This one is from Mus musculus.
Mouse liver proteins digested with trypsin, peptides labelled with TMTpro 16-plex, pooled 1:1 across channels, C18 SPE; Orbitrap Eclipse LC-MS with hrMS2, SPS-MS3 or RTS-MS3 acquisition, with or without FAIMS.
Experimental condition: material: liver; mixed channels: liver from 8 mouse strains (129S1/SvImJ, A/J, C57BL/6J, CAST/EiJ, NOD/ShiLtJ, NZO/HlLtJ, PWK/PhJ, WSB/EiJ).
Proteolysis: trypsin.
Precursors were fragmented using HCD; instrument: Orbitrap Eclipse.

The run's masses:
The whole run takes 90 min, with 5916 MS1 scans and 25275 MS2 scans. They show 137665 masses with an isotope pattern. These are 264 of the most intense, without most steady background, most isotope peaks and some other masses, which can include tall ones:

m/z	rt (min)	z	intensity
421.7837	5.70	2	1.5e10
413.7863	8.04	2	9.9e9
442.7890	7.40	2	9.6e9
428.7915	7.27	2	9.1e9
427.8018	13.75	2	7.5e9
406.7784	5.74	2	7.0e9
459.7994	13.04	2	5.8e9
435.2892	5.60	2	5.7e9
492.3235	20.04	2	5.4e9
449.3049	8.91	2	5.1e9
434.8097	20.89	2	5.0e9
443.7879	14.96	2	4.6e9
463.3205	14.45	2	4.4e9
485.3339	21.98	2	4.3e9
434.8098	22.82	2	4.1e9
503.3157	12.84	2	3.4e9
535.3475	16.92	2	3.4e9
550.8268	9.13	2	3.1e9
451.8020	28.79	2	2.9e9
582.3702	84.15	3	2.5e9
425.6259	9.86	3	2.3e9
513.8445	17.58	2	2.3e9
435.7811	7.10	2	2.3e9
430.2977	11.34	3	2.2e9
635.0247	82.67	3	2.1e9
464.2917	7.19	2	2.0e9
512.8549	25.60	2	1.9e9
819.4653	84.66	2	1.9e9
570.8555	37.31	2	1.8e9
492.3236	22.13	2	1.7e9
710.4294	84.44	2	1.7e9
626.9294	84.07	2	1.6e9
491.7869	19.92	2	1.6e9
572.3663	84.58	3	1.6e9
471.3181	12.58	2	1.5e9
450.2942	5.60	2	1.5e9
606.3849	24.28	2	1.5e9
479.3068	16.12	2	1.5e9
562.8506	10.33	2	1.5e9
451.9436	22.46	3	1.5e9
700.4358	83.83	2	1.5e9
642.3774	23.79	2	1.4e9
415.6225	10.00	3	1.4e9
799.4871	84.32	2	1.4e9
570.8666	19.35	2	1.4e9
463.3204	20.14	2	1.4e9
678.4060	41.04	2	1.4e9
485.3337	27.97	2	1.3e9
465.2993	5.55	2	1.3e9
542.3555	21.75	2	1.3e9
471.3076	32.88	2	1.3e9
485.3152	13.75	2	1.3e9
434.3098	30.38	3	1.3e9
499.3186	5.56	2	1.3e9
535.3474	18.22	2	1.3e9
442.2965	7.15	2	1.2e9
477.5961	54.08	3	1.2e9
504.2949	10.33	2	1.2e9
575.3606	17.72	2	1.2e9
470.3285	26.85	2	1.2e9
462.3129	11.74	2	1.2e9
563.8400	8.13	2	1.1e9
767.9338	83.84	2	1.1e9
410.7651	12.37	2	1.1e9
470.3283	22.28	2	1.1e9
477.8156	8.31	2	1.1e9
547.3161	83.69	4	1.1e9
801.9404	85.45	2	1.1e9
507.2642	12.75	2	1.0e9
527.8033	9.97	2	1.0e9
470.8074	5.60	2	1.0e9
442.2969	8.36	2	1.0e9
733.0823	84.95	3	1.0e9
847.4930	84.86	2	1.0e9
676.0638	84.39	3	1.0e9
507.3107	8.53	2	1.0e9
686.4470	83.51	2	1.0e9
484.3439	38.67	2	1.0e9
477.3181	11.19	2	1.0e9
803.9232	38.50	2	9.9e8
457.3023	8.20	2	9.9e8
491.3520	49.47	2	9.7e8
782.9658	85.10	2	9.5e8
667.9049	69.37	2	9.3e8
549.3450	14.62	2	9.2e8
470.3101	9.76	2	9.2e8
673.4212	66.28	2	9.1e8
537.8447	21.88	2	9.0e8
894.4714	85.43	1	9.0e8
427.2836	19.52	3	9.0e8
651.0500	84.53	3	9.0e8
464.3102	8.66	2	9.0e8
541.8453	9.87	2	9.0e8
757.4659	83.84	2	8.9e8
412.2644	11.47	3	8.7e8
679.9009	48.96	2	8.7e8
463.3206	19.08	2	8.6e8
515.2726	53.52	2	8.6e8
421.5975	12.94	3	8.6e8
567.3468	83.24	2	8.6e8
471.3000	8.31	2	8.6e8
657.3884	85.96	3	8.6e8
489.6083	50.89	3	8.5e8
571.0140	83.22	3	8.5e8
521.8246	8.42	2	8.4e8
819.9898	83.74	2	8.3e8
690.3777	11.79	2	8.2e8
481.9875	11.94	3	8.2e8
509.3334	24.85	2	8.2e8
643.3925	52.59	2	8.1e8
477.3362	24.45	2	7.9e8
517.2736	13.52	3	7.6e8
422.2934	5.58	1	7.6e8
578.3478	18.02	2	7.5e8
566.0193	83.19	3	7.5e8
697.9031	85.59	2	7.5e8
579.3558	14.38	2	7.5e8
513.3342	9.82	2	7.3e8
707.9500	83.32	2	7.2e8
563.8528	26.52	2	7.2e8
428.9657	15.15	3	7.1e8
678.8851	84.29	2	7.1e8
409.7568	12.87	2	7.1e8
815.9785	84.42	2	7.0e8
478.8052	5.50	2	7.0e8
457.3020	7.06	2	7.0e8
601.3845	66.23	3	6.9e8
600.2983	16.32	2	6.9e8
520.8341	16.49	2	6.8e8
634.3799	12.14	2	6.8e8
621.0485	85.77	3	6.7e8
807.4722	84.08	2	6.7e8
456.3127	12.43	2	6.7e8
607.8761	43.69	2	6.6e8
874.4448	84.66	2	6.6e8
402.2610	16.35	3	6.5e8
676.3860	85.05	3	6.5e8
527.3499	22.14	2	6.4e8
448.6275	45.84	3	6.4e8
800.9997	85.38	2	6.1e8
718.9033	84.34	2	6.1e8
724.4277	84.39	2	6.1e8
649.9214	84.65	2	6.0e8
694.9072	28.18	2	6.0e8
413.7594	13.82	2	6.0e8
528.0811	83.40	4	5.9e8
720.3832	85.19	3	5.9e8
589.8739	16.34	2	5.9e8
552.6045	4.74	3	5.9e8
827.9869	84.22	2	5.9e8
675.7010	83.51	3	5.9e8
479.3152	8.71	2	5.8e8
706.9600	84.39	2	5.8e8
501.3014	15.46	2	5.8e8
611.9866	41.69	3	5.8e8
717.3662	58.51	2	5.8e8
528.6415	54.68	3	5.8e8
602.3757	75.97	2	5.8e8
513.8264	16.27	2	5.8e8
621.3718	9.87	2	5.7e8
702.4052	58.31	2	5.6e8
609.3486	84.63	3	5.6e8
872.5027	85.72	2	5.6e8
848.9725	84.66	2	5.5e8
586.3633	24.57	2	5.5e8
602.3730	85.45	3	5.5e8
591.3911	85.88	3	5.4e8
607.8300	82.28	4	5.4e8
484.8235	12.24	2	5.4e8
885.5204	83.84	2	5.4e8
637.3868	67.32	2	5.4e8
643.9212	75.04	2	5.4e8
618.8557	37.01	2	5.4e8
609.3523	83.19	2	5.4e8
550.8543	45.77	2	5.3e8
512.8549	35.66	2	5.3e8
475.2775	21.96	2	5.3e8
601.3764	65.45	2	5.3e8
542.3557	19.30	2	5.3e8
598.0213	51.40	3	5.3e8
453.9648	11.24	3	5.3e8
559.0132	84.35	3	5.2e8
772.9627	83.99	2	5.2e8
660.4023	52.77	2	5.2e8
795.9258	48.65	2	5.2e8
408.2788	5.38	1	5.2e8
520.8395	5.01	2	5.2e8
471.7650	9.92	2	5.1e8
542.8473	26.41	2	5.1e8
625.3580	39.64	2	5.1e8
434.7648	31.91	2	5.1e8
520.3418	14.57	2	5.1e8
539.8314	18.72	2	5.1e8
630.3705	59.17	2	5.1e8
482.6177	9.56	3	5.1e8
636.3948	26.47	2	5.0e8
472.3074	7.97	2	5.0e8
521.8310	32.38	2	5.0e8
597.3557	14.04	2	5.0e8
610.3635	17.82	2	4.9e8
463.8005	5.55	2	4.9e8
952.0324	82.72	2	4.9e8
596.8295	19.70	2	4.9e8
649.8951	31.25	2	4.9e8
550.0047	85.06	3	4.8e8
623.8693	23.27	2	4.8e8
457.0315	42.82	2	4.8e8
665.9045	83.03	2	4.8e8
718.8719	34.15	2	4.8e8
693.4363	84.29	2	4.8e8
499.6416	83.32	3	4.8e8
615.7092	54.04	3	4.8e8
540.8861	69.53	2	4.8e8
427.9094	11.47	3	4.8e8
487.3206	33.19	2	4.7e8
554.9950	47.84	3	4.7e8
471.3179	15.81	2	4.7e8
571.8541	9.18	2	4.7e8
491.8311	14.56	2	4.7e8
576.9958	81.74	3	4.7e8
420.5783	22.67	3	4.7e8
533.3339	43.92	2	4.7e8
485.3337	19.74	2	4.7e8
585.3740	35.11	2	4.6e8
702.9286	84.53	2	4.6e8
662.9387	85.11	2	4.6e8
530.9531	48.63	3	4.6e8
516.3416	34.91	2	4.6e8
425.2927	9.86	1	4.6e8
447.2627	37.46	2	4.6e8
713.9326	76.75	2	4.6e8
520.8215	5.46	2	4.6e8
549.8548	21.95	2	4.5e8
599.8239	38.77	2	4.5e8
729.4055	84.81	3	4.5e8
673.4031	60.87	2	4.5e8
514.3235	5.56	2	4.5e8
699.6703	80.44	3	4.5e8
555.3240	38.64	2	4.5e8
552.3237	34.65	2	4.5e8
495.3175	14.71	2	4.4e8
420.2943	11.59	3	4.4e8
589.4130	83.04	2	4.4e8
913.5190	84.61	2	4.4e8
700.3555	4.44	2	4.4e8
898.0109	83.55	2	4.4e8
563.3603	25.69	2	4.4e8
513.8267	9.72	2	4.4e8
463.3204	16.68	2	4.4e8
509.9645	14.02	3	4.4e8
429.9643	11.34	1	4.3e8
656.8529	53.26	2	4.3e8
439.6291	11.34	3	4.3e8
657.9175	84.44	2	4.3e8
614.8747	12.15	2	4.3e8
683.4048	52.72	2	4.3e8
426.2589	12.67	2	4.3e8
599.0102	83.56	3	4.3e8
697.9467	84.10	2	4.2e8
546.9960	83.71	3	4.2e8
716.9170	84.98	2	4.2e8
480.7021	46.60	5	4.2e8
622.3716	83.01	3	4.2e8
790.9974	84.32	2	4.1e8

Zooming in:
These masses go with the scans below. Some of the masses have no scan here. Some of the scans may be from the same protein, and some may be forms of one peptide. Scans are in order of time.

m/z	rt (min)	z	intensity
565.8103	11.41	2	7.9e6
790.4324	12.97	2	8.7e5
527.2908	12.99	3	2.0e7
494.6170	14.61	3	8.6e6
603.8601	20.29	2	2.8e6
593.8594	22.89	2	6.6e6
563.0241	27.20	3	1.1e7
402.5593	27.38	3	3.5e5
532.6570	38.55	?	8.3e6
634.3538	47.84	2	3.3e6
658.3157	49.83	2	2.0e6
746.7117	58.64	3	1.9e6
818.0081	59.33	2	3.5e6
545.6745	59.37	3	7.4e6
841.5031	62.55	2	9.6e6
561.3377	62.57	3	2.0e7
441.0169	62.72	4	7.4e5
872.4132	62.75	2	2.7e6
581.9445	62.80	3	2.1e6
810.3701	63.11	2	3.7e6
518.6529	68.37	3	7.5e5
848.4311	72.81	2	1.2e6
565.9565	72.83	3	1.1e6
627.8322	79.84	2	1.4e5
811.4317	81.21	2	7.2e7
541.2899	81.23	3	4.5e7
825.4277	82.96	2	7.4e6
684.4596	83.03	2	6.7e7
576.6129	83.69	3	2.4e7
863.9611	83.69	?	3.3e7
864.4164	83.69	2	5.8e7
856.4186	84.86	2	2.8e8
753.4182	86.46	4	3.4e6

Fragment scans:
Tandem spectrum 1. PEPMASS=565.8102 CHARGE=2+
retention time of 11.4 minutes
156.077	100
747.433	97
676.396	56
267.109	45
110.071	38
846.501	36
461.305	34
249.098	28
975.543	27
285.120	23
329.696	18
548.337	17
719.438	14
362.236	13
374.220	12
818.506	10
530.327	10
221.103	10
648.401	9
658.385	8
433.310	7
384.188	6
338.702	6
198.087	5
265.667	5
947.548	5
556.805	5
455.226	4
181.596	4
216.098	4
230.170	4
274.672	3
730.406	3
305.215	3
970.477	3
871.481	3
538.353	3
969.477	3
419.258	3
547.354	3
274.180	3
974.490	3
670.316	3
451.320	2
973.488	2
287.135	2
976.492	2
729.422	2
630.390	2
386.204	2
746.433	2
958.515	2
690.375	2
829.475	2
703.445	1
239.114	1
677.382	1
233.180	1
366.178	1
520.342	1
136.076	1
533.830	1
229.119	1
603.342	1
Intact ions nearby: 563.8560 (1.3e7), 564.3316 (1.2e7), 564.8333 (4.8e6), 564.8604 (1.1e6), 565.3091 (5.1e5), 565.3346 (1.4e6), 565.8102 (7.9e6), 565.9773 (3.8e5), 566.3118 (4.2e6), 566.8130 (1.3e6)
Fragment matches: y1 +H = 156.077; y2 +E = 285.120; y3 +V = 384.188; y4 +A = 455.226; y6 +SQ = 670.316; b1 +[TMTpro]-G = 362.236; b2 +V = 461.305; b3 +S = 548.337; b4 +Q = 676.396; b5 +A = 747.433; b6 +V = 846.501; b7 +E = 975.543; y2-H2O = 267.109; y3-H2O = 366.178; b3-H2O = 530.327; b4-H2O = 658.385; b5-H2O = 729.422; b5-NH3 = 730.406; b6-NH3 = 829.475; b7-NH3 = 958.515; a2 = 433.310; a3 = 520.342; a4 = 648.401; a5 = 719.438; a6 = 818.506; a7 = 947.548; parent-H2O++ = 556.805; int(SQ-H2O) = 198.087; int(SQ) = 216.098; int(VE) = 229.119; int(SQA) = 287.135; int(VSQA) = 386.204; imm(H) = 110.071; tag ion = 305.215
Leading candidate: [TMTpro]-GVSQAVEH (99%)
From: Alpha-enolase (Eno1, P17182)

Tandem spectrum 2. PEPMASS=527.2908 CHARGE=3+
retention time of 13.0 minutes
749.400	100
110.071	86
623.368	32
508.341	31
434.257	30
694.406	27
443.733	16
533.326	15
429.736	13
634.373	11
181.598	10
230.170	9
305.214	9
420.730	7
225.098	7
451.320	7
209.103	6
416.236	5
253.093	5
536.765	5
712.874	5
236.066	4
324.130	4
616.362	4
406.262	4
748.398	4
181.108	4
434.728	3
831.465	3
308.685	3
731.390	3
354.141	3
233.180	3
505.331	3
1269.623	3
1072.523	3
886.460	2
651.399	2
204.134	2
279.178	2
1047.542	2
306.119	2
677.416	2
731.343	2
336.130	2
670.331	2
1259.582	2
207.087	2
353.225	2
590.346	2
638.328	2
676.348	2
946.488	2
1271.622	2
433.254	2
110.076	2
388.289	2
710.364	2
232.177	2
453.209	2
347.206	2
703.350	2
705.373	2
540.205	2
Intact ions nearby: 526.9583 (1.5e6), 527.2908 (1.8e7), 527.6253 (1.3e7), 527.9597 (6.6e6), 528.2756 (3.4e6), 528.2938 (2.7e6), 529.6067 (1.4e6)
Fragment matches: y1 +K[TMTpro] = 451.320; y2 +G = 508.341; y3 +D = 623.368; y4 +A = 694.406; y5 +H = 831.465; y5++ = 416.236; y6 +D = 946.488; y7 +T = 1047.542; b1 +[TMTpro]-E = 434.257; b2 +V = 533.326; b3 +T = 634.373; b4 +D = 749.400; b5 +H = 886.460; b5++ = 443.733; b7 +AD = 1072.523; b7++ = 536.765; b3-H2O = 616.362; b4-H2O = 731.390; b5-H2O++ = 434.728; a1 = 406.262; a2 = 505.331; int(HA-CO) = 181.108; int(HA) = 209.103; int(DH-CO) = 225.098; int(DH) = 253.093; int(DHA) = 324.130; int(TDH-H2O) = 336.130; int(TDH) = 354.141; int(VTDH) = 453.209; imm(H) = 110.071; tag ion = 305.214
Leading candidate: [TMTpro]-EVTDHADGK[TMTpro] (99%)
From: Glycogen [starch] synthase, liver (Gys2, Q8VCB3)

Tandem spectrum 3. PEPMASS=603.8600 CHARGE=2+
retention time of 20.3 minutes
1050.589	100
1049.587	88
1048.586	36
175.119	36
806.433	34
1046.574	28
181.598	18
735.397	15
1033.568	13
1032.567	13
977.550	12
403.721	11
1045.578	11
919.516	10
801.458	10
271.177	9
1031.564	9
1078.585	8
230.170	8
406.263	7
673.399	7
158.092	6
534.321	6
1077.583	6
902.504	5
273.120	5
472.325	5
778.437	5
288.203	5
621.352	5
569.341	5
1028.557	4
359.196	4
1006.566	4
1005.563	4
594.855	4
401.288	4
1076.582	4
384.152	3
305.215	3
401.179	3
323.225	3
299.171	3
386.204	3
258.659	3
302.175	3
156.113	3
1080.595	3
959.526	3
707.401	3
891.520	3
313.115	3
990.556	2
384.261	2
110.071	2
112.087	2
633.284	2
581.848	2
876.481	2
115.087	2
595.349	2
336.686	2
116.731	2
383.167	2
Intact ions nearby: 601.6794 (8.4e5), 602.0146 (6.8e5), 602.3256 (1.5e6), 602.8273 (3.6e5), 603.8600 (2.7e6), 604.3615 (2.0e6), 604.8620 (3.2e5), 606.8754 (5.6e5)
Fragment matches: y1 +R = 175.119; y2 +L = 288.203; y3 +I = 401.288; y4 +A = 472.325; y6 +SN = 673.399; y7 +Q = 801.458; b1 +[TMTpro]-T = 406.263; b2 +Q = 534.321; b3 +S = 621.352; b4 +N = 735.397; b5 +A = 806.433; b6 +I = 919.516; y1-NH3 = 158.092; y2-NH3 = 271.177; y3-NH3 = 384.261; y5-NH3 = 569.341; a4 = 707.401; a5 = 778.437; a6 = 891.520; parent-H2O++ = 594.855; parent-NH3++ = 595.349; int(SNA) = 273.120; int(NAI) = 299.171; int(SNAI) = 386.204; int(QSNA) = 401.179; imm(R-NH3) = 112.087; tag ion = 305.215
Leading candidate: [TMTpro]-TQSNAILR (99%)
From: Glutathione S-transferase Mu 1 (Gstm1, P10649) (or a close relative)

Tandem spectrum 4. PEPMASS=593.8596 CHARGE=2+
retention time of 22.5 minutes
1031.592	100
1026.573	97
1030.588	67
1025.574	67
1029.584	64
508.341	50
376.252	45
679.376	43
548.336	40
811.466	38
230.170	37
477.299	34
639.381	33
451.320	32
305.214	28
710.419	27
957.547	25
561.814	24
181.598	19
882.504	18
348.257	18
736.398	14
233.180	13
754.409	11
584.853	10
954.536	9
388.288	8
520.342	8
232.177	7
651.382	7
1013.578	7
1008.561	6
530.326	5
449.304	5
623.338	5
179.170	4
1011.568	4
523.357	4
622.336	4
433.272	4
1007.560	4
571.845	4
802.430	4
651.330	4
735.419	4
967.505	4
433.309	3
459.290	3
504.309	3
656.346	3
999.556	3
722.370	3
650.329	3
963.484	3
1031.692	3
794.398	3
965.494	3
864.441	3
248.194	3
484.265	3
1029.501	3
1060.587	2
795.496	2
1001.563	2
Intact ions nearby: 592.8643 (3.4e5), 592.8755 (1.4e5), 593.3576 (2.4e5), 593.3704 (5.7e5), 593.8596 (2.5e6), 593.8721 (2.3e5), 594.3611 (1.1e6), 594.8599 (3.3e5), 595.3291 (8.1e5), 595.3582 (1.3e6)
Fragment matches: y1 +K[TMTpro] = 451.320; y2 +G = 508.341; b7 = 679.376; b8 +G = 736.398; y1-H2O = 433.309; a7 = 651.382; parent-H2O++ = 584.853; tag ion = 305.214
Leading candidate: [Acetyl]-APAGILNGK[TMTpro] (90%)
From: C-1-tetrahydrofolate synthase, cytoplasmic (Mthfd1, Q922D8)

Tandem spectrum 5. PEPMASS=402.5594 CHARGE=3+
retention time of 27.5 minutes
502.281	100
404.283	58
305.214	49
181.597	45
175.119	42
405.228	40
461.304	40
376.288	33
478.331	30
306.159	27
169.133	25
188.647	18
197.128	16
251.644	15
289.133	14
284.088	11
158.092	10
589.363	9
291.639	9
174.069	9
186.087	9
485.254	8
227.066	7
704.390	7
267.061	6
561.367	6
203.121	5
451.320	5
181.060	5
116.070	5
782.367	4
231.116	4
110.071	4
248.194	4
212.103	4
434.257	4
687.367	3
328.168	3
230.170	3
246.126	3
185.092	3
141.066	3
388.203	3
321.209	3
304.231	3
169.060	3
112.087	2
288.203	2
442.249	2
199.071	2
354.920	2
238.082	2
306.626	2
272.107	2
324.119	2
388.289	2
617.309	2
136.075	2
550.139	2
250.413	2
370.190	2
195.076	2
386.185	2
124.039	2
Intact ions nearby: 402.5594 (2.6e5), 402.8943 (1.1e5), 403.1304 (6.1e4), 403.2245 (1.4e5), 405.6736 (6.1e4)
Fragment matches: y1 +R = 175.119; y2 +M = 306.159; y3 +V = 405.228; y4 +P = 502.281; y4++ = 251.644; y5 +D = 617.309; b1 +[TMTpro]-V = 404.283; b2 +G = 461.304; b3 +Q = 589.363; b4 +D = 704.390; y1-NH3 = 158.092; y2-NH3 = 289.133; y3-NH3 = 388.203; y4-NH3 = 485.254; b4-NH3 = 687.367; a1 = 376.288; a3 = 561.367; int(PV-CO) = 169.133; int(GQ) = 186.087; int(PV) = 197.128; int(VM-CO) = 203.121; int(VM) = 231.116; int(PVM) = 328.168; imm(R-NH3) = 112.087; tag ion = 305.214
Leading candidate: [TMTpro]-VGQDPVMR (99%)
From: Single-stranded DNA-binding protein, mitochondrial (Ssbp1, Q9CYR0)

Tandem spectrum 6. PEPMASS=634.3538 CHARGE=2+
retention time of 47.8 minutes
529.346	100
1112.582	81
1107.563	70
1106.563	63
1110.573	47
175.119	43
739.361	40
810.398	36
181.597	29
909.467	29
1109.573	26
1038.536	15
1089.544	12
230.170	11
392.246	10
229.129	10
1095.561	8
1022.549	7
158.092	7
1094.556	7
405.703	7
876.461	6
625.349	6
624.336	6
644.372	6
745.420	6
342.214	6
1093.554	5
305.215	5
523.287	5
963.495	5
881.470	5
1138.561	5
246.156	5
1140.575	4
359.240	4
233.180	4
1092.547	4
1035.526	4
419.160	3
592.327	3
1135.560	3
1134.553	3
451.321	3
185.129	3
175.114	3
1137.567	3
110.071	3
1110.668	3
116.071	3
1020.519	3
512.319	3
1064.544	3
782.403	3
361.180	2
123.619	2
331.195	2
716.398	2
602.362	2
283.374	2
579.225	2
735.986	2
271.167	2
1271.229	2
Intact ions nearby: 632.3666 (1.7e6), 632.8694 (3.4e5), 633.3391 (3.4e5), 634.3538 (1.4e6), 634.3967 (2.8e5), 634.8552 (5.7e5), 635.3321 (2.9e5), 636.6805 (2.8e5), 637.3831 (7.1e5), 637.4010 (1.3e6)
Fragment matches: y1 +R = 175.119; y2 +A = 246.156; y3 +L = 359.240; y5 +AV = 529.346; y6 +D = 644.372; y7 +T = 745.420; y8 +M = 876.461; b1 +[TMTpro]-S = 392.246; b2 +M = 523.287; b3 +T = 624.336; b4 +D = 739.361; b5 +A = 810.398; b6 +V = 909.467; b7 +L = 1022.549; y1-NH3 = 158.092; y2-NH3 = 229.129; y3-NH3 = 342.214; y5-NH3 = 512.319; a5 = 782.403; a6 = 881.470; parent-H2O++ = 625.349; int(LA) = 185.129; int(MTDA) = 419.160; tag ion = 305.215
Leading candidate: [TMTpro]-SMTDAVLAR (99%)
From: Ornithine transcarbamylase, mitochondrial (Otc, P11725)

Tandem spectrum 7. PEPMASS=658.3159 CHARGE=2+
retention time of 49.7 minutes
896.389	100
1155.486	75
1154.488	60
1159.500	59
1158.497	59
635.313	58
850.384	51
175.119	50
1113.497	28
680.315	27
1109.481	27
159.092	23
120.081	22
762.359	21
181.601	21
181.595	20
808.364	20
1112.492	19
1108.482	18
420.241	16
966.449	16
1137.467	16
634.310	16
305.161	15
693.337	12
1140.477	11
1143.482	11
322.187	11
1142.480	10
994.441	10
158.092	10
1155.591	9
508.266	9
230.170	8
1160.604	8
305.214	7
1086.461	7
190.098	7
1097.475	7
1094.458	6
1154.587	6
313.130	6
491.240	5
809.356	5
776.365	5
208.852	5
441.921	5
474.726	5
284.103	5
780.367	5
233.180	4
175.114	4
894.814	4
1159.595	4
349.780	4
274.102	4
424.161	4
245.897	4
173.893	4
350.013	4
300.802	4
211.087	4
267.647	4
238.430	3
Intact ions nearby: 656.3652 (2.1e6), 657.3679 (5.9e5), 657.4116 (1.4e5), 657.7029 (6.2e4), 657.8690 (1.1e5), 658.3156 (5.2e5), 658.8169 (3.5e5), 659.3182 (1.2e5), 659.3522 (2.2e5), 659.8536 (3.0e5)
Fragment matches: y1 +R = 175.119; y2 +F = 322.187; y3 +W = 508.266; y5 +GS[Formyl] = 680.315; y6 +E = 809.356; y7 +S = 896.389; b1 +[TMTpro]-D = 420.241; b4 +SEG = 693.337; b5 +S[Formyl] = 808.364; b6 +W = 994.441; y1-NH3 = 158.092; y2-NH3 = 305.161; y3-NH3 = 491.240; a5 = 780.367; a6 = 966.449; int(SEG) = 274.102; imm(F) = 120.081; imm(W) = 159.092; tag ion = 305.214
Leading candidate: [TMTpro]-DSEGS[Formyl]WFR (90%)
From: Protein NipSnap homolog 1 (Nipsnap1, O55125)

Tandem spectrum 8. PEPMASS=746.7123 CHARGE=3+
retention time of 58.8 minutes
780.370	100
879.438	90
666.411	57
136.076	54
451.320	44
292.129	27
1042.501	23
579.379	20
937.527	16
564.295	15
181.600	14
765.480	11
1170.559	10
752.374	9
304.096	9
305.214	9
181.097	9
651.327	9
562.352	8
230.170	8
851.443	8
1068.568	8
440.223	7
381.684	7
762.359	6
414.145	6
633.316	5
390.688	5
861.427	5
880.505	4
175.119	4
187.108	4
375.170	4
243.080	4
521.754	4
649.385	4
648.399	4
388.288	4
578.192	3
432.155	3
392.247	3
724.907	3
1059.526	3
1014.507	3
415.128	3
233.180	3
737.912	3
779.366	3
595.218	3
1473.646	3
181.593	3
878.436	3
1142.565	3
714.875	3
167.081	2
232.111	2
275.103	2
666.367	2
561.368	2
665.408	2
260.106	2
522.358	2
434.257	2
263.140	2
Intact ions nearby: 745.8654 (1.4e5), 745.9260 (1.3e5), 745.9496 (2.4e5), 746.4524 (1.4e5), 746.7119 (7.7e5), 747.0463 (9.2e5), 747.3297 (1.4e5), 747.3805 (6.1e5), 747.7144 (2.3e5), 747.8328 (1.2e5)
Fragment matches: y1 +K[TMTpro] = 451.320; y2 +Q = 579.379; y3 +S = 666.411; y4 +V = 765.480; y5 +D = 880.505; y6 +G = 937.527; y7 +M = 1068.568; b1 +[TMTpro]-S = 392.247; b3 +GD = 564.295; b4 +S = 651.327; b5 +E = 780.370; b6 +V = 879.438; b7 +Y = 1042.501; b8 +Q = 1170.559; b11 +MGD = 1473.646; y2-H2O = 561.368; y2-NH3 = 562.352; y3-H2O = 648.399; y3-NH3 = 649.385; b4-H2O = 633.316; b5-H2O = 762.359; b6-H2O = 861.427; a5 = 752.374; a6 = 851.443; a7 = 1014.507; a8 = 1142.565; int(VS) = 187.108; int(QM-CO) = 232.111; int(QM) = 260.106; int(VY) = 263.140; int(YQ) = 292.129; int(MGD) = 304.096; int(QMGD) = 432.155; imm(Y) = 136.076; tag ion = 305.214
Leading candidate: [TMTpro]-SGDSEVYQMGDVSQK[TMTpro] (99%)
From: Single-stranded DNA-binding protein, mitochondrial (Ssbp1, Q9CYR0)

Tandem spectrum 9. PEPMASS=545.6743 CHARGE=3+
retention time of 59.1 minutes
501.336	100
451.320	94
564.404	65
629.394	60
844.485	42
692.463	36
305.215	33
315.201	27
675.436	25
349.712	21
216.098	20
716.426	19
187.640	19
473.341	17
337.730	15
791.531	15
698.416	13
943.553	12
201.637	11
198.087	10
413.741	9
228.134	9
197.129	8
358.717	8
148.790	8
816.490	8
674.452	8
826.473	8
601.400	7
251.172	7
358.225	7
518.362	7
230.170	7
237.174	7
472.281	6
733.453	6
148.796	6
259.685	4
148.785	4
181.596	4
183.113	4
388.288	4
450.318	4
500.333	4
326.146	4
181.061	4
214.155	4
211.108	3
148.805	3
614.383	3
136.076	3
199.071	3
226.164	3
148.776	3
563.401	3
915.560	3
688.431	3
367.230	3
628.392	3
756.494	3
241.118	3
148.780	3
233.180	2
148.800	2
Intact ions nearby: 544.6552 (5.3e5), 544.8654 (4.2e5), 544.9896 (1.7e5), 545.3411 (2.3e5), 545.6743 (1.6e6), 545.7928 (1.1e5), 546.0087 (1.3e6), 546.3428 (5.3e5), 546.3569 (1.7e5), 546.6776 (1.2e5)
Fragment matches: y1 +K[TMTpro] = 451.320; y1++ = 226.164; y2 +L = 564.404; y3 +Q = 692.463; y4 +V = 791.531; b2 +[TMTpro]-PV = 501.336; b3 +Q = 629.394; b4 +S = 716.426; b5 +Q = 844.485; b6 +V = 943.553; y3-H2O = 674.452; y3-NH3 = 675.436; b4-H2O = 698.416; b5-H2O = 826.473; a2 = 473.341; a3 = 601.400; a4 = 688.431; a5 = 816.490; a6 = 915.560; int(QS-H2O) = 198.087; int(QS) = 216.098; int(VQ) = 228.134; tag ion = 305.215
Leading candidate: [TMTpro]-PVQSQVQLK[TMTpro] (99%)
From: Ornithine transcarbamylase, mitochondrial (Otc, P11725)

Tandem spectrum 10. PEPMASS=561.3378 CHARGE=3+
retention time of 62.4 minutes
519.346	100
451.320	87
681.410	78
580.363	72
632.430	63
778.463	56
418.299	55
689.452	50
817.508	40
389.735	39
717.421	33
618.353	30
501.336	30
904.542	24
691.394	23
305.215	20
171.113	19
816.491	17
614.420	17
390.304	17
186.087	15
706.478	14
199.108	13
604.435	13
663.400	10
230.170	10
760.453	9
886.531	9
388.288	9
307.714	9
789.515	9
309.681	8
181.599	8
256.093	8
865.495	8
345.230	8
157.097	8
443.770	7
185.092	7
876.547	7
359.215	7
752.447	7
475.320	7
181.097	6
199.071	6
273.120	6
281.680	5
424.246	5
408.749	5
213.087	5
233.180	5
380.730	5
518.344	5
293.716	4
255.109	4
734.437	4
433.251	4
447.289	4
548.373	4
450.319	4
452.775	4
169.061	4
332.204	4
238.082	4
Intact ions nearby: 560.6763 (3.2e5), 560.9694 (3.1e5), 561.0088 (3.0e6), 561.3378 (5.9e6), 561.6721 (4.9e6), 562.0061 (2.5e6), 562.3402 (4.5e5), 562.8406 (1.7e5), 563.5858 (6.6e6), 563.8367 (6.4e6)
Fragment matches: y1 +K[TMTpro] = 451.320; y2 +E = 580.363; y3 +T = 681.410; y4 +P = 778.463; y4++ = 389.735; y5 +S = 865.495; y5++ = 433.251; b1 +[TMTpro]-I = 418.299; b2 +T = 519.346; b3 +I = 632.430; b4 +G = 689.452; b5 +Q = 817.508; b6 +S = 904.542; y2-H2O++ = 281.680; y3-H2O = 663.400; y3-H2O++ = 332.204; y4-H2O = 760.453; y4-H2O++ = 380.730; y5-H2O++ = 424.246; b2-H2O = 501.336; b3-H2O = 614.420; b6-H2O = 886.531; a1 = 390.304; a3 = 604.435; a5 = 789.515; a6 = 876.547; int(SP-CO) = 157.097; int(IG) = 171.113; int(PT-H2O) = 181.097; int(SP) = 185.092; int(GQ) = 186.087; int(PT) = 199.108; int(GQS-H2O) = 255.109; int(GQS) = 273.120; tag ion = 305.215
Leading candidate: [TMTpro]-ITIGQSPTEK[TMTpro] (99%)
From: C-1-tetrahydrofolate synthase, cytoplasmic (Mthfd1, Q922D8)

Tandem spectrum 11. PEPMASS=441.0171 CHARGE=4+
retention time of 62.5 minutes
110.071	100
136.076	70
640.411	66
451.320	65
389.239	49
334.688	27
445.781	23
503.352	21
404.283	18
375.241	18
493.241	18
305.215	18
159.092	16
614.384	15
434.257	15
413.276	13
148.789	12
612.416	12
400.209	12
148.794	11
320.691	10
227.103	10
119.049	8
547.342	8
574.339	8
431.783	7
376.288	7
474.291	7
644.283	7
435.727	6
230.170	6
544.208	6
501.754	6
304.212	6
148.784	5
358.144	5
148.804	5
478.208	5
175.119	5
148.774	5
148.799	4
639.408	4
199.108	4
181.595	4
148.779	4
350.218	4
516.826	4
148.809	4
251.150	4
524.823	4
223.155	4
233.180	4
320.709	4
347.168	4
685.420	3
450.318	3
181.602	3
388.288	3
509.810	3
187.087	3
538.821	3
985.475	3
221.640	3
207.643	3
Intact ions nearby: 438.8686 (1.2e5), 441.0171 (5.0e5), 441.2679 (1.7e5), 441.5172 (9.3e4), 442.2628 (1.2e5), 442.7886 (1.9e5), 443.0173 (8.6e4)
Fragment matches: y1 +K[TMTpro] = 451.320; y2 +Y = 614.384; y3 +A = 685.420; b1 +[TMTpro]-V = 404.283; b2 +V = 503.352; b3 +H = 640.411; b3++ = 320.709; b4++ +H = 389.239; b5++ +L = 445.781; b6++ +W = 538.821; b7++ +A = 574.339; a1 = 376.288; a3 = 612.416; int(HL-CO) = 223.155; int(HL) = 251.150; imm(H) = 110.071; imm(Y) = 136.076; imm(W) = 159.092; tag ion = 305.215
Leading candidate: [TMTpro]-VVHHLWAYK[TMTpro] (99%)
From: Protein NipSnap homolog 1 (Nipsnap1, O55125)

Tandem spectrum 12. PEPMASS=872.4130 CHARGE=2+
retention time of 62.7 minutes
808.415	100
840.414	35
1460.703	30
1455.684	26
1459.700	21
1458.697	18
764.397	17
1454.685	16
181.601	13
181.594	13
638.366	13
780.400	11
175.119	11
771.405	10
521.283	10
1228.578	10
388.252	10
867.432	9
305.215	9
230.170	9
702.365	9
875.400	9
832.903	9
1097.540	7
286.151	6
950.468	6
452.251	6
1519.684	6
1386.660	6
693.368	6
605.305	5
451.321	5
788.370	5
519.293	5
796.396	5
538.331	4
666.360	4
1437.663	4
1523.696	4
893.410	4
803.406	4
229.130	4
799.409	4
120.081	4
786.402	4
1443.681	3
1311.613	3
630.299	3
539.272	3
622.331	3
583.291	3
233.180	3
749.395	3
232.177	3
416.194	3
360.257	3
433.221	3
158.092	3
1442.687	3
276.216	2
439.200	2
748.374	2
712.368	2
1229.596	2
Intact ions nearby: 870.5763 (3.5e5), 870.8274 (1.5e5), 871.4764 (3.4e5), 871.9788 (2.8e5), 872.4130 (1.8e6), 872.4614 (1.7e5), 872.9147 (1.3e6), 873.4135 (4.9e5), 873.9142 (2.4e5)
Fragment matches: y1 +R = 175.119; y4 +AFQ = 521.283; y5 +T = 622.331; y6 +A = 693.368; y7 +S = 780.400; y8 +S = 867.432; b1 +[TMTpro]-M[Oxidation] = 452.251; b2 +M = 583.291; y1-NH3 = 158.092; y2-NH3 = 286.151; y3-NH3 = 433.221; y5-NH3 = 605.305; y9-CH4SO = 950.468; y10-CH4SO = 1097.540; y11-CH4SO = 1228.578; b2-CH4SO = 519.293; b3-CH4SO = 666.360; a3 = 702.365; parent-CH4SO++ = 840.414; imm(F) = 120.081; tag ion = 305.215; y11-CH4SO isotope = 1229.596
Leading candidate: [TMTpro]-M[Oxidation]MFM[Oxidation]SSATAFQR (90%); alternatively [TMTpro]-M[Oxidation]M[Oxidation]FMSSATAFQR (5%)
The doubt is over which residue is modified.
From: Microsomal glutathione S-transferase 1 (Mgst1, Q91VS7)

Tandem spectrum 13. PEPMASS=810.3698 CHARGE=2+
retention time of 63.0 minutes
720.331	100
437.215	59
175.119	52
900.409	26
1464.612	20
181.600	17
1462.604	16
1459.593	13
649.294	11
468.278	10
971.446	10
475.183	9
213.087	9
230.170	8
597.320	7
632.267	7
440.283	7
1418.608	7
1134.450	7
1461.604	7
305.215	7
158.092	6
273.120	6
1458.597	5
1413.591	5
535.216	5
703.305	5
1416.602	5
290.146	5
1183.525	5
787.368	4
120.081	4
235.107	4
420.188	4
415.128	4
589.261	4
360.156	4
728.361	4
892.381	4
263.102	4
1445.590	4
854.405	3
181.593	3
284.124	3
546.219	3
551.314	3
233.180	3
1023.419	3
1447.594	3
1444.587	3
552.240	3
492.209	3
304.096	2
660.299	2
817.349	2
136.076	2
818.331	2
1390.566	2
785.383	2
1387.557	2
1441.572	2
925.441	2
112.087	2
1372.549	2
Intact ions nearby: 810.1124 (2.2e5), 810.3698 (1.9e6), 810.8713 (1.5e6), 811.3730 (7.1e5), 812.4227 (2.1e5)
Fragment matches: y1 +R = 175.119; y2 +D = 290.146; y3 +F = 437.215; y4 +D = 552.240; y5 +P = 649.294; y6 +A = 720.331; y8 +GD = 892.381; y9 +M = 1023.419; b1 +[TMTpro]-Y = 468.278; b2 +T[Formyl] = 597.320; b3 +M = 728.361; b4 +G = 785.383; b5 +D = 900.409; b6 +A = 971.446; b8 +PD = 1183.525; y1-NH3 = 158.092; y2-NH3 = 273.120; y3-NH3 = 420.188; y4-NH3 = 535.216; y5-NH3 = 632.267; y6-NH3 = 703.305; y7-H2O = 817.349; y7-NH3 = 818.331; y10-H2O = 1134.450; a1 = 440.283; int(PD) = 213.087; int(DF-CO) = 235.107; int(DF) = 263.102; int(DAP) = 284.124; int(MGD) = 304.096; int(PDF) = 360.156; int(PDFD) = 475.183; imm(R-NH3) = 112.087; imm(F) = 120.081; imm(Y) = 136.076; tag ion = 305.215
Leading candidate: [TMTpro]-YT[Formyl]MGDAPDFDR (90%)
From: Glutathione S-transferase Mu 1 (Gstm1, P10649)

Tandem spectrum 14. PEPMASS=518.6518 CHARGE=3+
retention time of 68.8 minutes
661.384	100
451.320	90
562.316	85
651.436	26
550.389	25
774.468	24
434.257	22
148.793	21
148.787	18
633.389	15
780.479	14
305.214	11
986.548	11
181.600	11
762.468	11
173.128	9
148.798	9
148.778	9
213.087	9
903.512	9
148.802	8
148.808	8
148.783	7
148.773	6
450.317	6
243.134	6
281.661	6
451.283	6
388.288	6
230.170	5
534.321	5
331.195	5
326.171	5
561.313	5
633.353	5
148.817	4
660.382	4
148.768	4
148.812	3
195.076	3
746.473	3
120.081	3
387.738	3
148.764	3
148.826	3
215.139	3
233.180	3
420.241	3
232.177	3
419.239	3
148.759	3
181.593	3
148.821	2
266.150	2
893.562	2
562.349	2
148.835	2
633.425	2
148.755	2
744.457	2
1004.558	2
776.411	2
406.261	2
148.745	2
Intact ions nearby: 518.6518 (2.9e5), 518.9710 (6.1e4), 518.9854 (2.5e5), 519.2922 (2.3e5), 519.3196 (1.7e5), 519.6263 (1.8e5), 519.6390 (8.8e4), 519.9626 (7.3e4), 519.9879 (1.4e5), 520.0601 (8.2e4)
Fragment matches: y1 +K[TMTpro] = 451.320; y2 +V = 550.389; y3 +T = 651.436; y4 +E = 780.479; y5 +L = 893.562; b1 +[TMTpro]-E = 434.257; b2 +Q = 562.316; b3 +V = 661.384; b4 +L = 774.468; b5 +E = 903.512; b6 +T = 1004.558; y3-H2O = 633.425; y4-H2O = 762.468; b6-H2O = 986.548; a1 = 406.261; a2 = 534.321; a3 = 633.389; a4 = 746.473; int(LE-CO) = 215.139; int(LE) = 243.134; tag ion = 305.214
Leading candidate: [TMTpro]-EQVLETVK[TMTpro] (99%)
From: Glutamyl aminopeptidase (Enpep, P16406)

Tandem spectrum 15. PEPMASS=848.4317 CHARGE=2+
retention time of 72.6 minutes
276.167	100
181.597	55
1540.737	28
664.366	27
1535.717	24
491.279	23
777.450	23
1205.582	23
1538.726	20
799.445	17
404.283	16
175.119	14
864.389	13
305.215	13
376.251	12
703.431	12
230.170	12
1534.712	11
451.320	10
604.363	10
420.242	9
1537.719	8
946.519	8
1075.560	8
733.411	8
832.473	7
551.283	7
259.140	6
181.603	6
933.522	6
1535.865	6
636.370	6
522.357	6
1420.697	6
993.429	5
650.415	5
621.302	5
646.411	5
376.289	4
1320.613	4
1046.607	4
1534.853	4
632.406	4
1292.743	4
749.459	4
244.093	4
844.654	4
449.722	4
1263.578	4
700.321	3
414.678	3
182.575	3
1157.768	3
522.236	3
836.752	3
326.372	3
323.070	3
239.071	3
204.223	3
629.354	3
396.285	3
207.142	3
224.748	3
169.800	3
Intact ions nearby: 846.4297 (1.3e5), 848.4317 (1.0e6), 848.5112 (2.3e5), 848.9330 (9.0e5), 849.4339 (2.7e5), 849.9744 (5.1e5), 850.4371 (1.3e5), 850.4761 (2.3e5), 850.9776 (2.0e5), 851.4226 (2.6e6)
Fragment matches: y1 +R = 175.119; y2 +T = 276.167; y4 +MD = 522.236; y5 +V = 621.302; y7 +NQ[Deamidated] = 864.389; y8 +E = 993.429; y10 +IV = 1205.582; y11 +D = 1320.613; b1 +[TMTpro]-A = 376.251; b2 +D = 491.279; b3 +I = 604.363; b4 +V = 703.431; b5 +E = 832.473; b6 +N = 946.519; b7 +Q[Deamidated] = 1075.560; b10 +VMD = 1420.697; y2-NH3 = 259.140; tag ion = 305.215
Leading candidate: [TMTpro]-ADIVENQ[Deamidated]VMDTR (98%)
From: Glutathione S-transferase Mu 1 (Gstm1, P10649)

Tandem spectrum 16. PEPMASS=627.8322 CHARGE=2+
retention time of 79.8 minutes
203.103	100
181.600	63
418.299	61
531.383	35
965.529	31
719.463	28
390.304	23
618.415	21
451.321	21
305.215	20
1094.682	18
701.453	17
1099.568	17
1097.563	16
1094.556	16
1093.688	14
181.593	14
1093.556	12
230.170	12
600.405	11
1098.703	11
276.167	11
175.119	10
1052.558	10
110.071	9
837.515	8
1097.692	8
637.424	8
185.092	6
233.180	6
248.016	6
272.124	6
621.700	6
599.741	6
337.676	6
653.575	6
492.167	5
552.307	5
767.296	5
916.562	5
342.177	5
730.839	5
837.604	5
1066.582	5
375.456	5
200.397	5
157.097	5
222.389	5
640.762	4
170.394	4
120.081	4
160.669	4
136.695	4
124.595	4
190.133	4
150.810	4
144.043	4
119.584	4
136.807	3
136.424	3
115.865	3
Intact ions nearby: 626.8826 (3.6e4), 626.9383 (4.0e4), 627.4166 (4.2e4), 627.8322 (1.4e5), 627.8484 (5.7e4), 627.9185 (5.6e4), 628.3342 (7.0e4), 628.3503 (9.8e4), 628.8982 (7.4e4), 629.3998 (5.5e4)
Fragment matches: y2 +PS = 203.103; b1 +[TMTpro]-I = 418.299; b2 +L = 531.383; b3 +S = 618.415; b4 +T = 719.463; b6 +MD = 965.529; b7 +S = 1052.558; y2-H2O = 185.092; y3-H2O = 272.124; b3-H2O = 600.405; b4-H2O = 701.453; a1 = 390.304; tag ion = 305.215
Leading candidate: [TMTpro]-ILSTMDSPS (99%)
From: Acetyl-CoA carboxylase 1 (Acaca, Q5SWU9)

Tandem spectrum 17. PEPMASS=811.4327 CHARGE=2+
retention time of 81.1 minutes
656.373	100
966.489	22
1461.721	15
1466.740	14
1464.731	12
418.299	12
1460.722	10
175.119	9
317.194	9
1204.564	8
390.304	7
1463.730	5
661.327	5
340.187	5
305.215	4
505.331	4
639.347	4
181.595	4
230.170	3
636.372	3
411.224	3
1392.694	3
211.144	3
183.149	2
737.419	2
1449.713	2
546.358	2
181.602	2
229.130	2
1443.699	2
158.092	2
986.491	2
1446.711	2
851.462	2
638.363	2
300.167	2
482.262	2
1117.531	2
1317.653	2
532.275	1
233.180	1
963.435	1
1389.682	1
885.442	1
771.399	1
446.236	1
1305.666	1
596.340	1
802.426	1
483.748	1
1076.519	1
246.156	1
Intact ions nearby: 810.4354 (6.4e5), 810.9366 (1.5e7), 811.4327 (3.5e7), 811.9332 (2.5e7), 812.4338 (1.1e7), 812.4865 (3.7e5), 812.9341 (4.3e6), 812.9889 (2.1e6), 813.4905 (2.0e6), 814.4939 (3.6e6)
Fragment matches: y1 +R = 175.119; y2 +A = 246.156; y3 +A = 317.194; y4 +E = 446.236; y6 +PL = 656.373; y7 +D = 771.399; y8 +N = 885.442; y9 +T = 986.491; y10 +M = 1117.531; y11 +S = 1204.564; b1 +[TMTpro]-L = 418.299; b2 +S = 505.331; b3 +M = 636.372; b4 +T = 737.419; b5 +N = 851.462; b6 +D = 966.489; b9 +PLE = 1305.666; y1-NH3 = 158.092; y2-NH3 = 229.130; y3-NH3 = 300.167; y6-H2O = 638.363; y6-NH3 = 639.347; a1 = 390.304; parent-H2O++ = 802.426; int(PL-CO) = 183.149; int(PL) = 211.144; int(PLE) = 340.187; int(PLEA) = 411.224; int(PLEAA) = 482.262; tag ion = 305.215
Leading candidate: [TMTpro]-LSMTNDPLEAAR (99%)
From: Ornithine transcarbamylase, mitochondrial (Otc, P11725)

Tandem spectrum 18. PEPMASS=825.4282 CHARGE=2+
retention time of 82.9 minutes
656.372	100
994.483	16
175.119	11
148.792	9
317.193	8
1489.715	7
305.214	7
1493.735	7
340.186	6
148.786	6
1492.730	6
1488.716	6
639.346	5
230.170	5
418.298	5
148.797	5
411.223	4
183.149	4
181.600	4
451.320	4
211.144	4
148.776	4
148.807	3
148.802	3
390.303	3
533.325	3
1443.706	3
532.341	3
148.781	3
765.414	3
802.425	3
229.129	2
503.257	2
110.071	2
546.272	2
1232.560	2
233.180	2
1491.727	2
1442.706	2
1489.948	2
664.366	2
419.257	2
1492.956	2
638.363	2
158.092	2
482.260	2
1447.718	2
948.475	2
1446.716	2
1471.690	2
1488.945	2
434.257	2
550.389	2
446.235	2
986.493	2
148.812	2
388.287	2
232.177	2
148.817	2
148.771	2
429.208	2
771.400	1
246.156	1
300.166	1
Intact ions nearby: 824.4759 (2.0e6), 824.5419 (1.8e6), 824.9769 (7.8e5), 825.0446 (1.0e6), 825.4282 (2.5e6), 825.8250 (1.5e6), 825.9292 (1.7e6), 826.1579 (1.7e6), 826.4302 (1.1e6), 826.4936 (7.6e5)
Relative to scan 17, this peptide measures about 27.99 Da heavier. Shared peaks include that scan's b1, y1, y2, y3, y4, y6, y7 and y9. Moved by the same mass: that scan's b2 to 533.325, b3 to 664.366, b4 to 765.414, b6 to 994.483, y11 to 1232.560.
Fragment matches: y1 +R = 175.119; y2 +A = 246.156; y3 +A = 317.193; y4 +E = 446.235; y6 +PL = 656.372; y7 +D = 771.400; y9 +TN = 986.493; y11 +S[Formyl]M = 1232.560; b1 +[TMTpro]-L = 418.298; b2 +S[Formyl] = 533.325; b3 +M = 664.366; b4 +T = 765.414; b6 +ND = 994.483; y1-NH3 = 158.092; y2-NH3 = 229.129; y3-NH3 = 300.166; y4-NH3 = 429.208; y6-H2O = 638.363; y6-NH3 = 639.346; a1 = 390.303; int(PL-CO) = 183.149; int(PL) = 211.144; int(PLE) = 340.186; int(PLEA) = 411.223; int(PLEAA) = 482.260; tag ion = 305.214
Leading candidate: [TMTpro]-LS[Formyl]MTNDPLEAAR (90%)
From: Ornithine transcarbamylase, mitochondrial (Otc, P11725)

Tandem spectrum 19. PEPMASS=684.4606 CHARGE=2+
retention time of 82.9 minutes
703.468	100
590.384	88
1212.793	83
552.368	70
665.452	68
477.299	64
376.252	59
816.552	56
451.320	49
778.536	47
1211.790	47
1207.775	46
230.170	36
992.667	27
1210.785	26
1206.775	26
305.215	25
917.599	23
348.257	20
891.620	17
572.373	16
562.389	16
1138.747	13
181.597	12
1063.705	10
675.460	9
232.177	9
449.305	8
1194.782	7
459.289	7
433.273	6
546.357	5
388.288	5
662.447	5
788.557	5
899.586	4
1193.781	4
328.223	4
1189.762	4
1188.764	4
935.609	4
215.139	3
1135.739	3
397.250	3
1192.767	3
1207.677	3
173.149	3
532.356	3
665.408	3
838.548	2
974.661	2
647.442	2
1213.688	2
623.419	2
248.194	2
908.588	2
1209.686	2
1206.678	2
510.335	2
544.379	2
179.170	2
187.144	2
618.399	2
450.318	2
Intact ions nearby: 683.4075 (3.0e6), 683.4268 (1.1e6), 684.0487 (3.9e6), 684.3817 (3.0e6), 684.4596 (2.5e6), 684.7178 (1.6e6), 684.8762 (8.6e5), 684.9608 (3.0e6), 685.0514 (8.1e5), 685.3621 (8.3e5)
Fragment matches: y1 +K[TMTpro] = 451.320; y2 +T = 552.368; y3 +L = 665.452; y4 +I = 778.536; y5 +I = 891.620; y6 +T = 992.667; b1 +[TMTpro]-A = 376.252; b2 +T = 477.299; b3 +I = 590.384; b4 +I = 703.468; b5 +L = 816.552; b6 +T = 917.599; y3-H2O = 647.442; y6-H2O = 974.661; b2-H2O = 459.289; b3-H2O = 572.373; b6-H2O = 899.586; a1 = 348.257; a2 = 449.305; a3 = 562.389; a5 = 788.557; parent-H2O++ = 675.460; int(TI-CO) = 187.144; int(TI) = 215.139; int(TII) = 328.223; tag ion = 305.215
Leading candidate: [TMTpro]-ATIILTK[TMTpro] (99%)
From: Microsomal glutathione S-transferase 1 (Mgst1, Q91VS7)

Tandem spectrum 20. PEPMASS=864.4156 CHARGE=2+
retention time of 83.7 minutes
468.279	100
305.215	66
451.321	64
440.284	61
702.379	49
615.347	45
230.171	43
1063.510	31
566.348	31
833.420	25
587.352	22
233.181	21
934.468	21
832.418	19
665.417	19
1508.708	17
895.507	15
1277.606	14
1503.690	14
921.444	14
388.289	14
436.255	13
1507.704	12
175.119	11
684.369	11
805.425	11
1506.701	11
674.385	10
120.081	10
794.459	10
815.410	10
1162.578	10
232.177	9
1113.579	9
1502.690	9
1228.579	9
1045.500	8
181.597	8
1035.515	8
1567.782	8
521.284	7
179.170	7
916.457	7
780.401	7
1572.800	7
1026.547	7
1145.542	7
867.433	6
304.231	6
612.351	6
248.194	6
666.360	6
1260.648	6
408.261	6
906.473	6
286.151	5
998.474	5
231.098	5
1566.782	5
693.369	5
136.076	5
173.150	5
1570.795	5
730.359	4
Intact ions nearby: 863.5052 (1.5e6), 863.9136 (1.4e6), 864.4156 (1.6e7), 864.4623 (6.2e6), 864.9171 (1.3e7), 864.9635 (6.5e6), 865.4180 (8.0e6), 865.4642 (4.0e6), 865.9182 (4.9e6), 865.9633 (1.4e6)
Against scan 12, this peptide measures about 15.99 Da lighter. The peaks in common include scan 12's y1, y4, y6, y7 and y8. Moved by the same mass: that scan's b1 to 436.255.
Fragment matches: y1 +R = 175.119; y4 +AFQ = 521.284; y6 +AT = 693.369; y7 +S = 780.401; y8 +S = 867.433; y9 +M = 998.474; y10 +F = 1145.542; b1 +[TMTpro]-M = 436.255; b3 +M[Oxidation]F = 730.359; y2-NH3 = 286.151; y11-CH4SO = 1228.579; b3-CH4SO = 666.360; a1 = 408.261; parent-CH4SO++ = 832.418; imm(F) = 120.081; tag ion = 305.215
Leading candidate: [TMTpro]-MM[Oxidation]FMSSATAFQR (85%)
From: Microsomal glutathione S-transferase 1 (Mgst1, Q91VS7)
Likely interfering peptide: [TMTpro]-YFSMTEVDK[TMTpro] (2+, m/z 864.46): y1 = 451.321; y2 = 566.348; b2 = 615.347; y3 = 665.417; b3 = 702.379; y4 = 794.459; b4 = 833.420; y5 = 895.507; b5 = 934.468; y6 = 1026.547; b6 = 1063.510; y7 = 1113.579; b7 = 1162.578; y8 = 1260.648; b8 = 1277.606

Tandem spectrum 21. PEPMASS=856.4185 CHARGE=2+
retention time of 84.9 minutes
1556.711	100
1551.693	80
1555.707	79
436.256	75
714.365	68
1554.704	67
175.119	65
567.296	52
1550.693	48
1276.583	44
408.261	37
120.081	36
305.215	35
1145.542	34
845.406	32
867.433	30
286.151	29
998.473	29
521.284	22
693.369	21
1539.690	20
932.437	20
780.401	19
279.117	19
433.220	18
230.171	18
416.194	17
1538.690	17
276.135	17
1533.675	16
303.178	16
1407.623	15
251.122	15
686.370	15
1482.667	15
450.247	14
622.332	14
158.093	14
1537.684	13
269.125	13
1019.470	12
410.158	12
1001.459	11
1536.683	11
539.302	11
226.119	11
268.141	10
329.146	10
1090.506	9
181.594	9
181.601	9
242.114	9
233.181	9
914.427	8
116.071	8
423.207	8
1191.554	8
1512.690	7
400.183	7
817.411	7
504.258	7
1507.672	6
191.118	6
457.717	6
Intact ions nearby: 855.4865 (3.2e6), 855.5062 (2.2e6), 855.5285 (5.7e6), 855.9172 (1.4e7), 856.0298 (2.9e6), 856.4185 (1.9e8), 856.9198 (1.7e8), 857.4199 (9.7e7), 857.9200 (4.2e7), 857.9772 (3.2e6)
Relative to scan 20, the neutral mass is about 15.99 Da lighter. Recurring here: that scan's b1, y1, y4, y6, y7, y8, y9 and y10. Moved by the same mass: scan 20's b3 to 714.365.
Fragment matches: y1 +R = 175.119; y2 +Q = 303.178; y3 +F = 450.247; y4 +A = 521.284; y5 +T = 622.332; y6 +A = 693.369; y7 +S = 780.401; y8 +S = 867.433; y9 +M = 998.473; y10 +F = 1145.542; y11 +M = 1276.583; b1 +[TMTpro]-M = 436.256; b2 +M = 567.296; b3 +F = 714.365; b4 +M = 845.406; b5 +S = 932.437; b6 +S = 1019.470; b7 +A = 1090.506; b8 +T = 1191.554; y1-NH3 = 158.093; y2-NH3 = 286.151; y3-NH3 = 433.220; y4-NH3 = 504.258; b5-H2O = 914.427; b6-H2O = 1001.459; a1 = 408.261; a2 = 539.302; a3 = 686.370; a4 = 817.411; int(MF-CO) = 251.122; int(FQ) = 276.135; int(MF) = 279.117; int(MFM) = 410.158; imm(F) = 120.081; tag ion = 305.215
Leading candidate: [TMTpro]-MMFMSSATAFQR (99%)
From: Microsomal glutathione S-transferase 1 (Mgst1, Q91VS7)

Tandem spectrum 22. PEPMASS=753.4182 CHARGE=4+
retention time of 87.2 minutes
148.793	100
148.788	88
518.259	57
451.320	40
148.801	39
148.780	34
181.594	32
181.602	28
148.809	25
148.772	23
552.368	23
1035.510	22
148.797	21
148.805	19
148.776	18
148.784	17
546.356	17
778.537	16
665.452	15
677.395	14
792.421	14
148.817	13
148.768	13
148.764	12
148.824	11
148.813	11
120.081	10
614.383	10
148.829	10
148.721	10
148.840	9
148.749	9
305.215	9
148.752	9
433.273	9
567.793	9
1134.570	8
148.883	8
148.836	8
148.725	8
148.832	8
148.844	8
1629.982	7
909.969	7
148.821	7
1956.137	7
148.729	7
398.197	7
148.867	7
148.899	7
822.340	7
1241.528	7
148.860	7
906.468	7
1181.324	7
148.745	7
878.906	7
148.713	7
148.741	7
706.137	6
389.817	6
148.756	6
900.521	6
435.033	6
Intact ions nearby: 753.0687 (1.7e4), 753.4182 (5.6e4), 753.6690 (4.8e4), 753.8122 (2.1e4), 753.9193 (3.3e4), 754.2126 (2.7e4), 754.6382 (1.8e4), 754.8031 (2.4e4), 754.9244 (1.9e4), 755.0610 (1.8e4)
Compared with scan 19, the neutral mass is about 1642.74 Da heavier. Recurring here: that scan's y1, y2, y3 and y4.
Fragment matches: y1 +K[TMTpro] = 451.320; y2 +T = 552.368; y3 +L = 665.452; y4 +I = 778.537; b1 +[TMTpro]-Q = 433.273; b2 +L = 546.356; b3 +M = 677.395; b4 +D = 792.421; b5 +N = 906.468; b6 +E = 1035.510; b7 +V = 1134.570; imm(F) = 120.081; tag ion = 305.215
Leading candidate: [TMTpro]-QLMDNEVLMAFTSYATIILTK[TMTpro] (99%)
From: Microsomal glutathione S-transferase 1 (Mgst1, Q91VS7)

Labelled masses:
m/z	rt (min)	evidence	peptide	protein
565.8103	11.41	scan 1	[TMTpro]-GVSQAVEH	Eno1
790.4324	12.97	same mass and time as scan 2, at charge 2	[TMTpro]-EVTDHADGK[TMTpro]	Gys2
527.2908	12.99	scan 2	[TMTpro]-EVTDHADGK[TMTpro]	Gys2
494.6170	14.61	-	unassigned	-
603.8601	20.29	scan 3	[TMTpro]-TQSNAILR	Gstm1 (or a close relative)
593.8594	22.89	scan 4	[Acetyl]-APAGILNGK[TMTpro]	Mthfd1
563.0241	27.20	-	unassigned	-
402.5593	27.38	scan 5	[TMTpro]-VGQDPVMR	Ssbp1
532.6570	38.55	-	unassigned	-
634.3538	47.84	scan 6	[TMTpro]-SMTDAVLAR	Otc
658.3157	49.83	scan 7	[TMTpro]-DSEGS[Formyl]WFR	Nipsnap1
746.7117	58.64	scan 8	[TMTpro]-SGDSEVYQMGDVSQK[TMTpro]	Ssbp1
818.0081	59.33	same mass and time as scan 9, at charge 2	[TMTpro]-PVQSQVQLK[TMTpro]	Otc
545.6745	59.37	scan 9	[TMTpro]-PVQSQVQLK[TMTpro]	Otc
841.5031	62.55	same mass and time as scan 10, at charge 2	[TMTpro]-ITIGQSPTEK[TMTpro]	Mthfd1
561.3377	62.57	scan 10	[TMTpro]-ITIGQSPTEK[TMTpro]	Mthfd1
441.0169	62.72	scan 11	[TMTpro]-VVHHLWAYK[TMTpro]	Nipsnap1
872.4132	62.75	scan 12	[TMTpro]-M[Oxidation]MFM[Oxidation]SSATAFQR (site uncertain)	Mgst1
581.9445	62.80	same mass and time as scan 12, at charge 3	[TMTpro]-M[Oxidation]MFM[Oxidation]SSATAFQR (site uncertain)	Mgst1
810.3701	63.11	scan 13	[TMTpro]-YT[Formyl]MGDAPDFDR	Gstm1
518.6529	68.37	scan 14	[TMTpro]-EQVLETVK[TMTpro]	Enpep
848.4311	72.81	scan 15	[TMTpro]-ADIVENQ[Deamidated]VMDTR	Gstm1
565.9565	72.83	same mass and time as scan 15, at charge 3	[TMTpro]-ADIVENQ[Deamidated]VMDTR	Gstm1
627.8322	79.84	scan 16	[TMTpro]-ILSTMDSPS	Acaca
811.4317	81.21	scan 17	[TMTpro]-LSMTNDPLEAAR	Otc
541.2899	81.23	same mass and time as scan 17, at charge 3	[TMTpro]-LSMTNDPLEAAR	Otc
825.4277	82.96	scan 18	[TMTpro]-LS[Formyl]MTNDPLEAAR	Otc
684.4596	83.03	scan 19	[TMTpro]-ATIILTK[TMTpro]	Mgst1
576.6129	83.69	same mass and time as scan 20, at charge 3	[TMTpro]-MM[Oxidation]FMSSATAFQR	Mgst1
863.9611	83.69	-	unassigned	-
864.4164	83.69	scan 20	[TMTpro]-MM[Oxidation]FMSSATAFQR	Mgst1
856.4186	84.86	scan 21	[TMTpro]-MMFMSSATAFQR	Mgst1
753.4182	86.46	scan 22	[TMTpro]-QLMDNEVLMAFTSYATIILTK[TMTpro]	Mgst1

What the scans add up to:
- Scans 3, 13 and 15: 3 peptides of Glutathione S-transferase Mu 1 (Gstm1, P10649). These scans cover residues 33-43, 71-78 and 97-108 of its 218 residues. 1 of the peptides could also come from a close relative.
- Scans 4 and 10: 2 peptides of C-1-tetrahydrofolate synthase, cytoplasmic (Mthfd1, Q922D8). These scans cover residues 2-10 and 544-553 of its 935 residues.
- Scans 5 and 8: 2 peptides of Single-stranded DNA-binding protein, mitochondrial (Ssbp1, Q9CYR0). These scans cover residues 39-46 and 67-81 of its 152 residues.
- Scans 6, 9, 17 and 18: 3 peptides of Ornithine transcarbamylase, mitochondrial (Otc, P11725). These scans cover residues 30-38, 133-141 and 244-255 of its 354 residues.
- Scans 7 and 11: 2 peptides of Protein NipSnap homolog 1 (Nipsnap1, O55125). These scans cover residues 38-45 and 230-238 of its 284 residues.
- Scans 12, 19, 20, 21 and 22: 3 peptides of Microsomal glutathione S-transferase 1 (Mgst1, Q91VS7). These scans cover residues 6-38 of its 155 residues.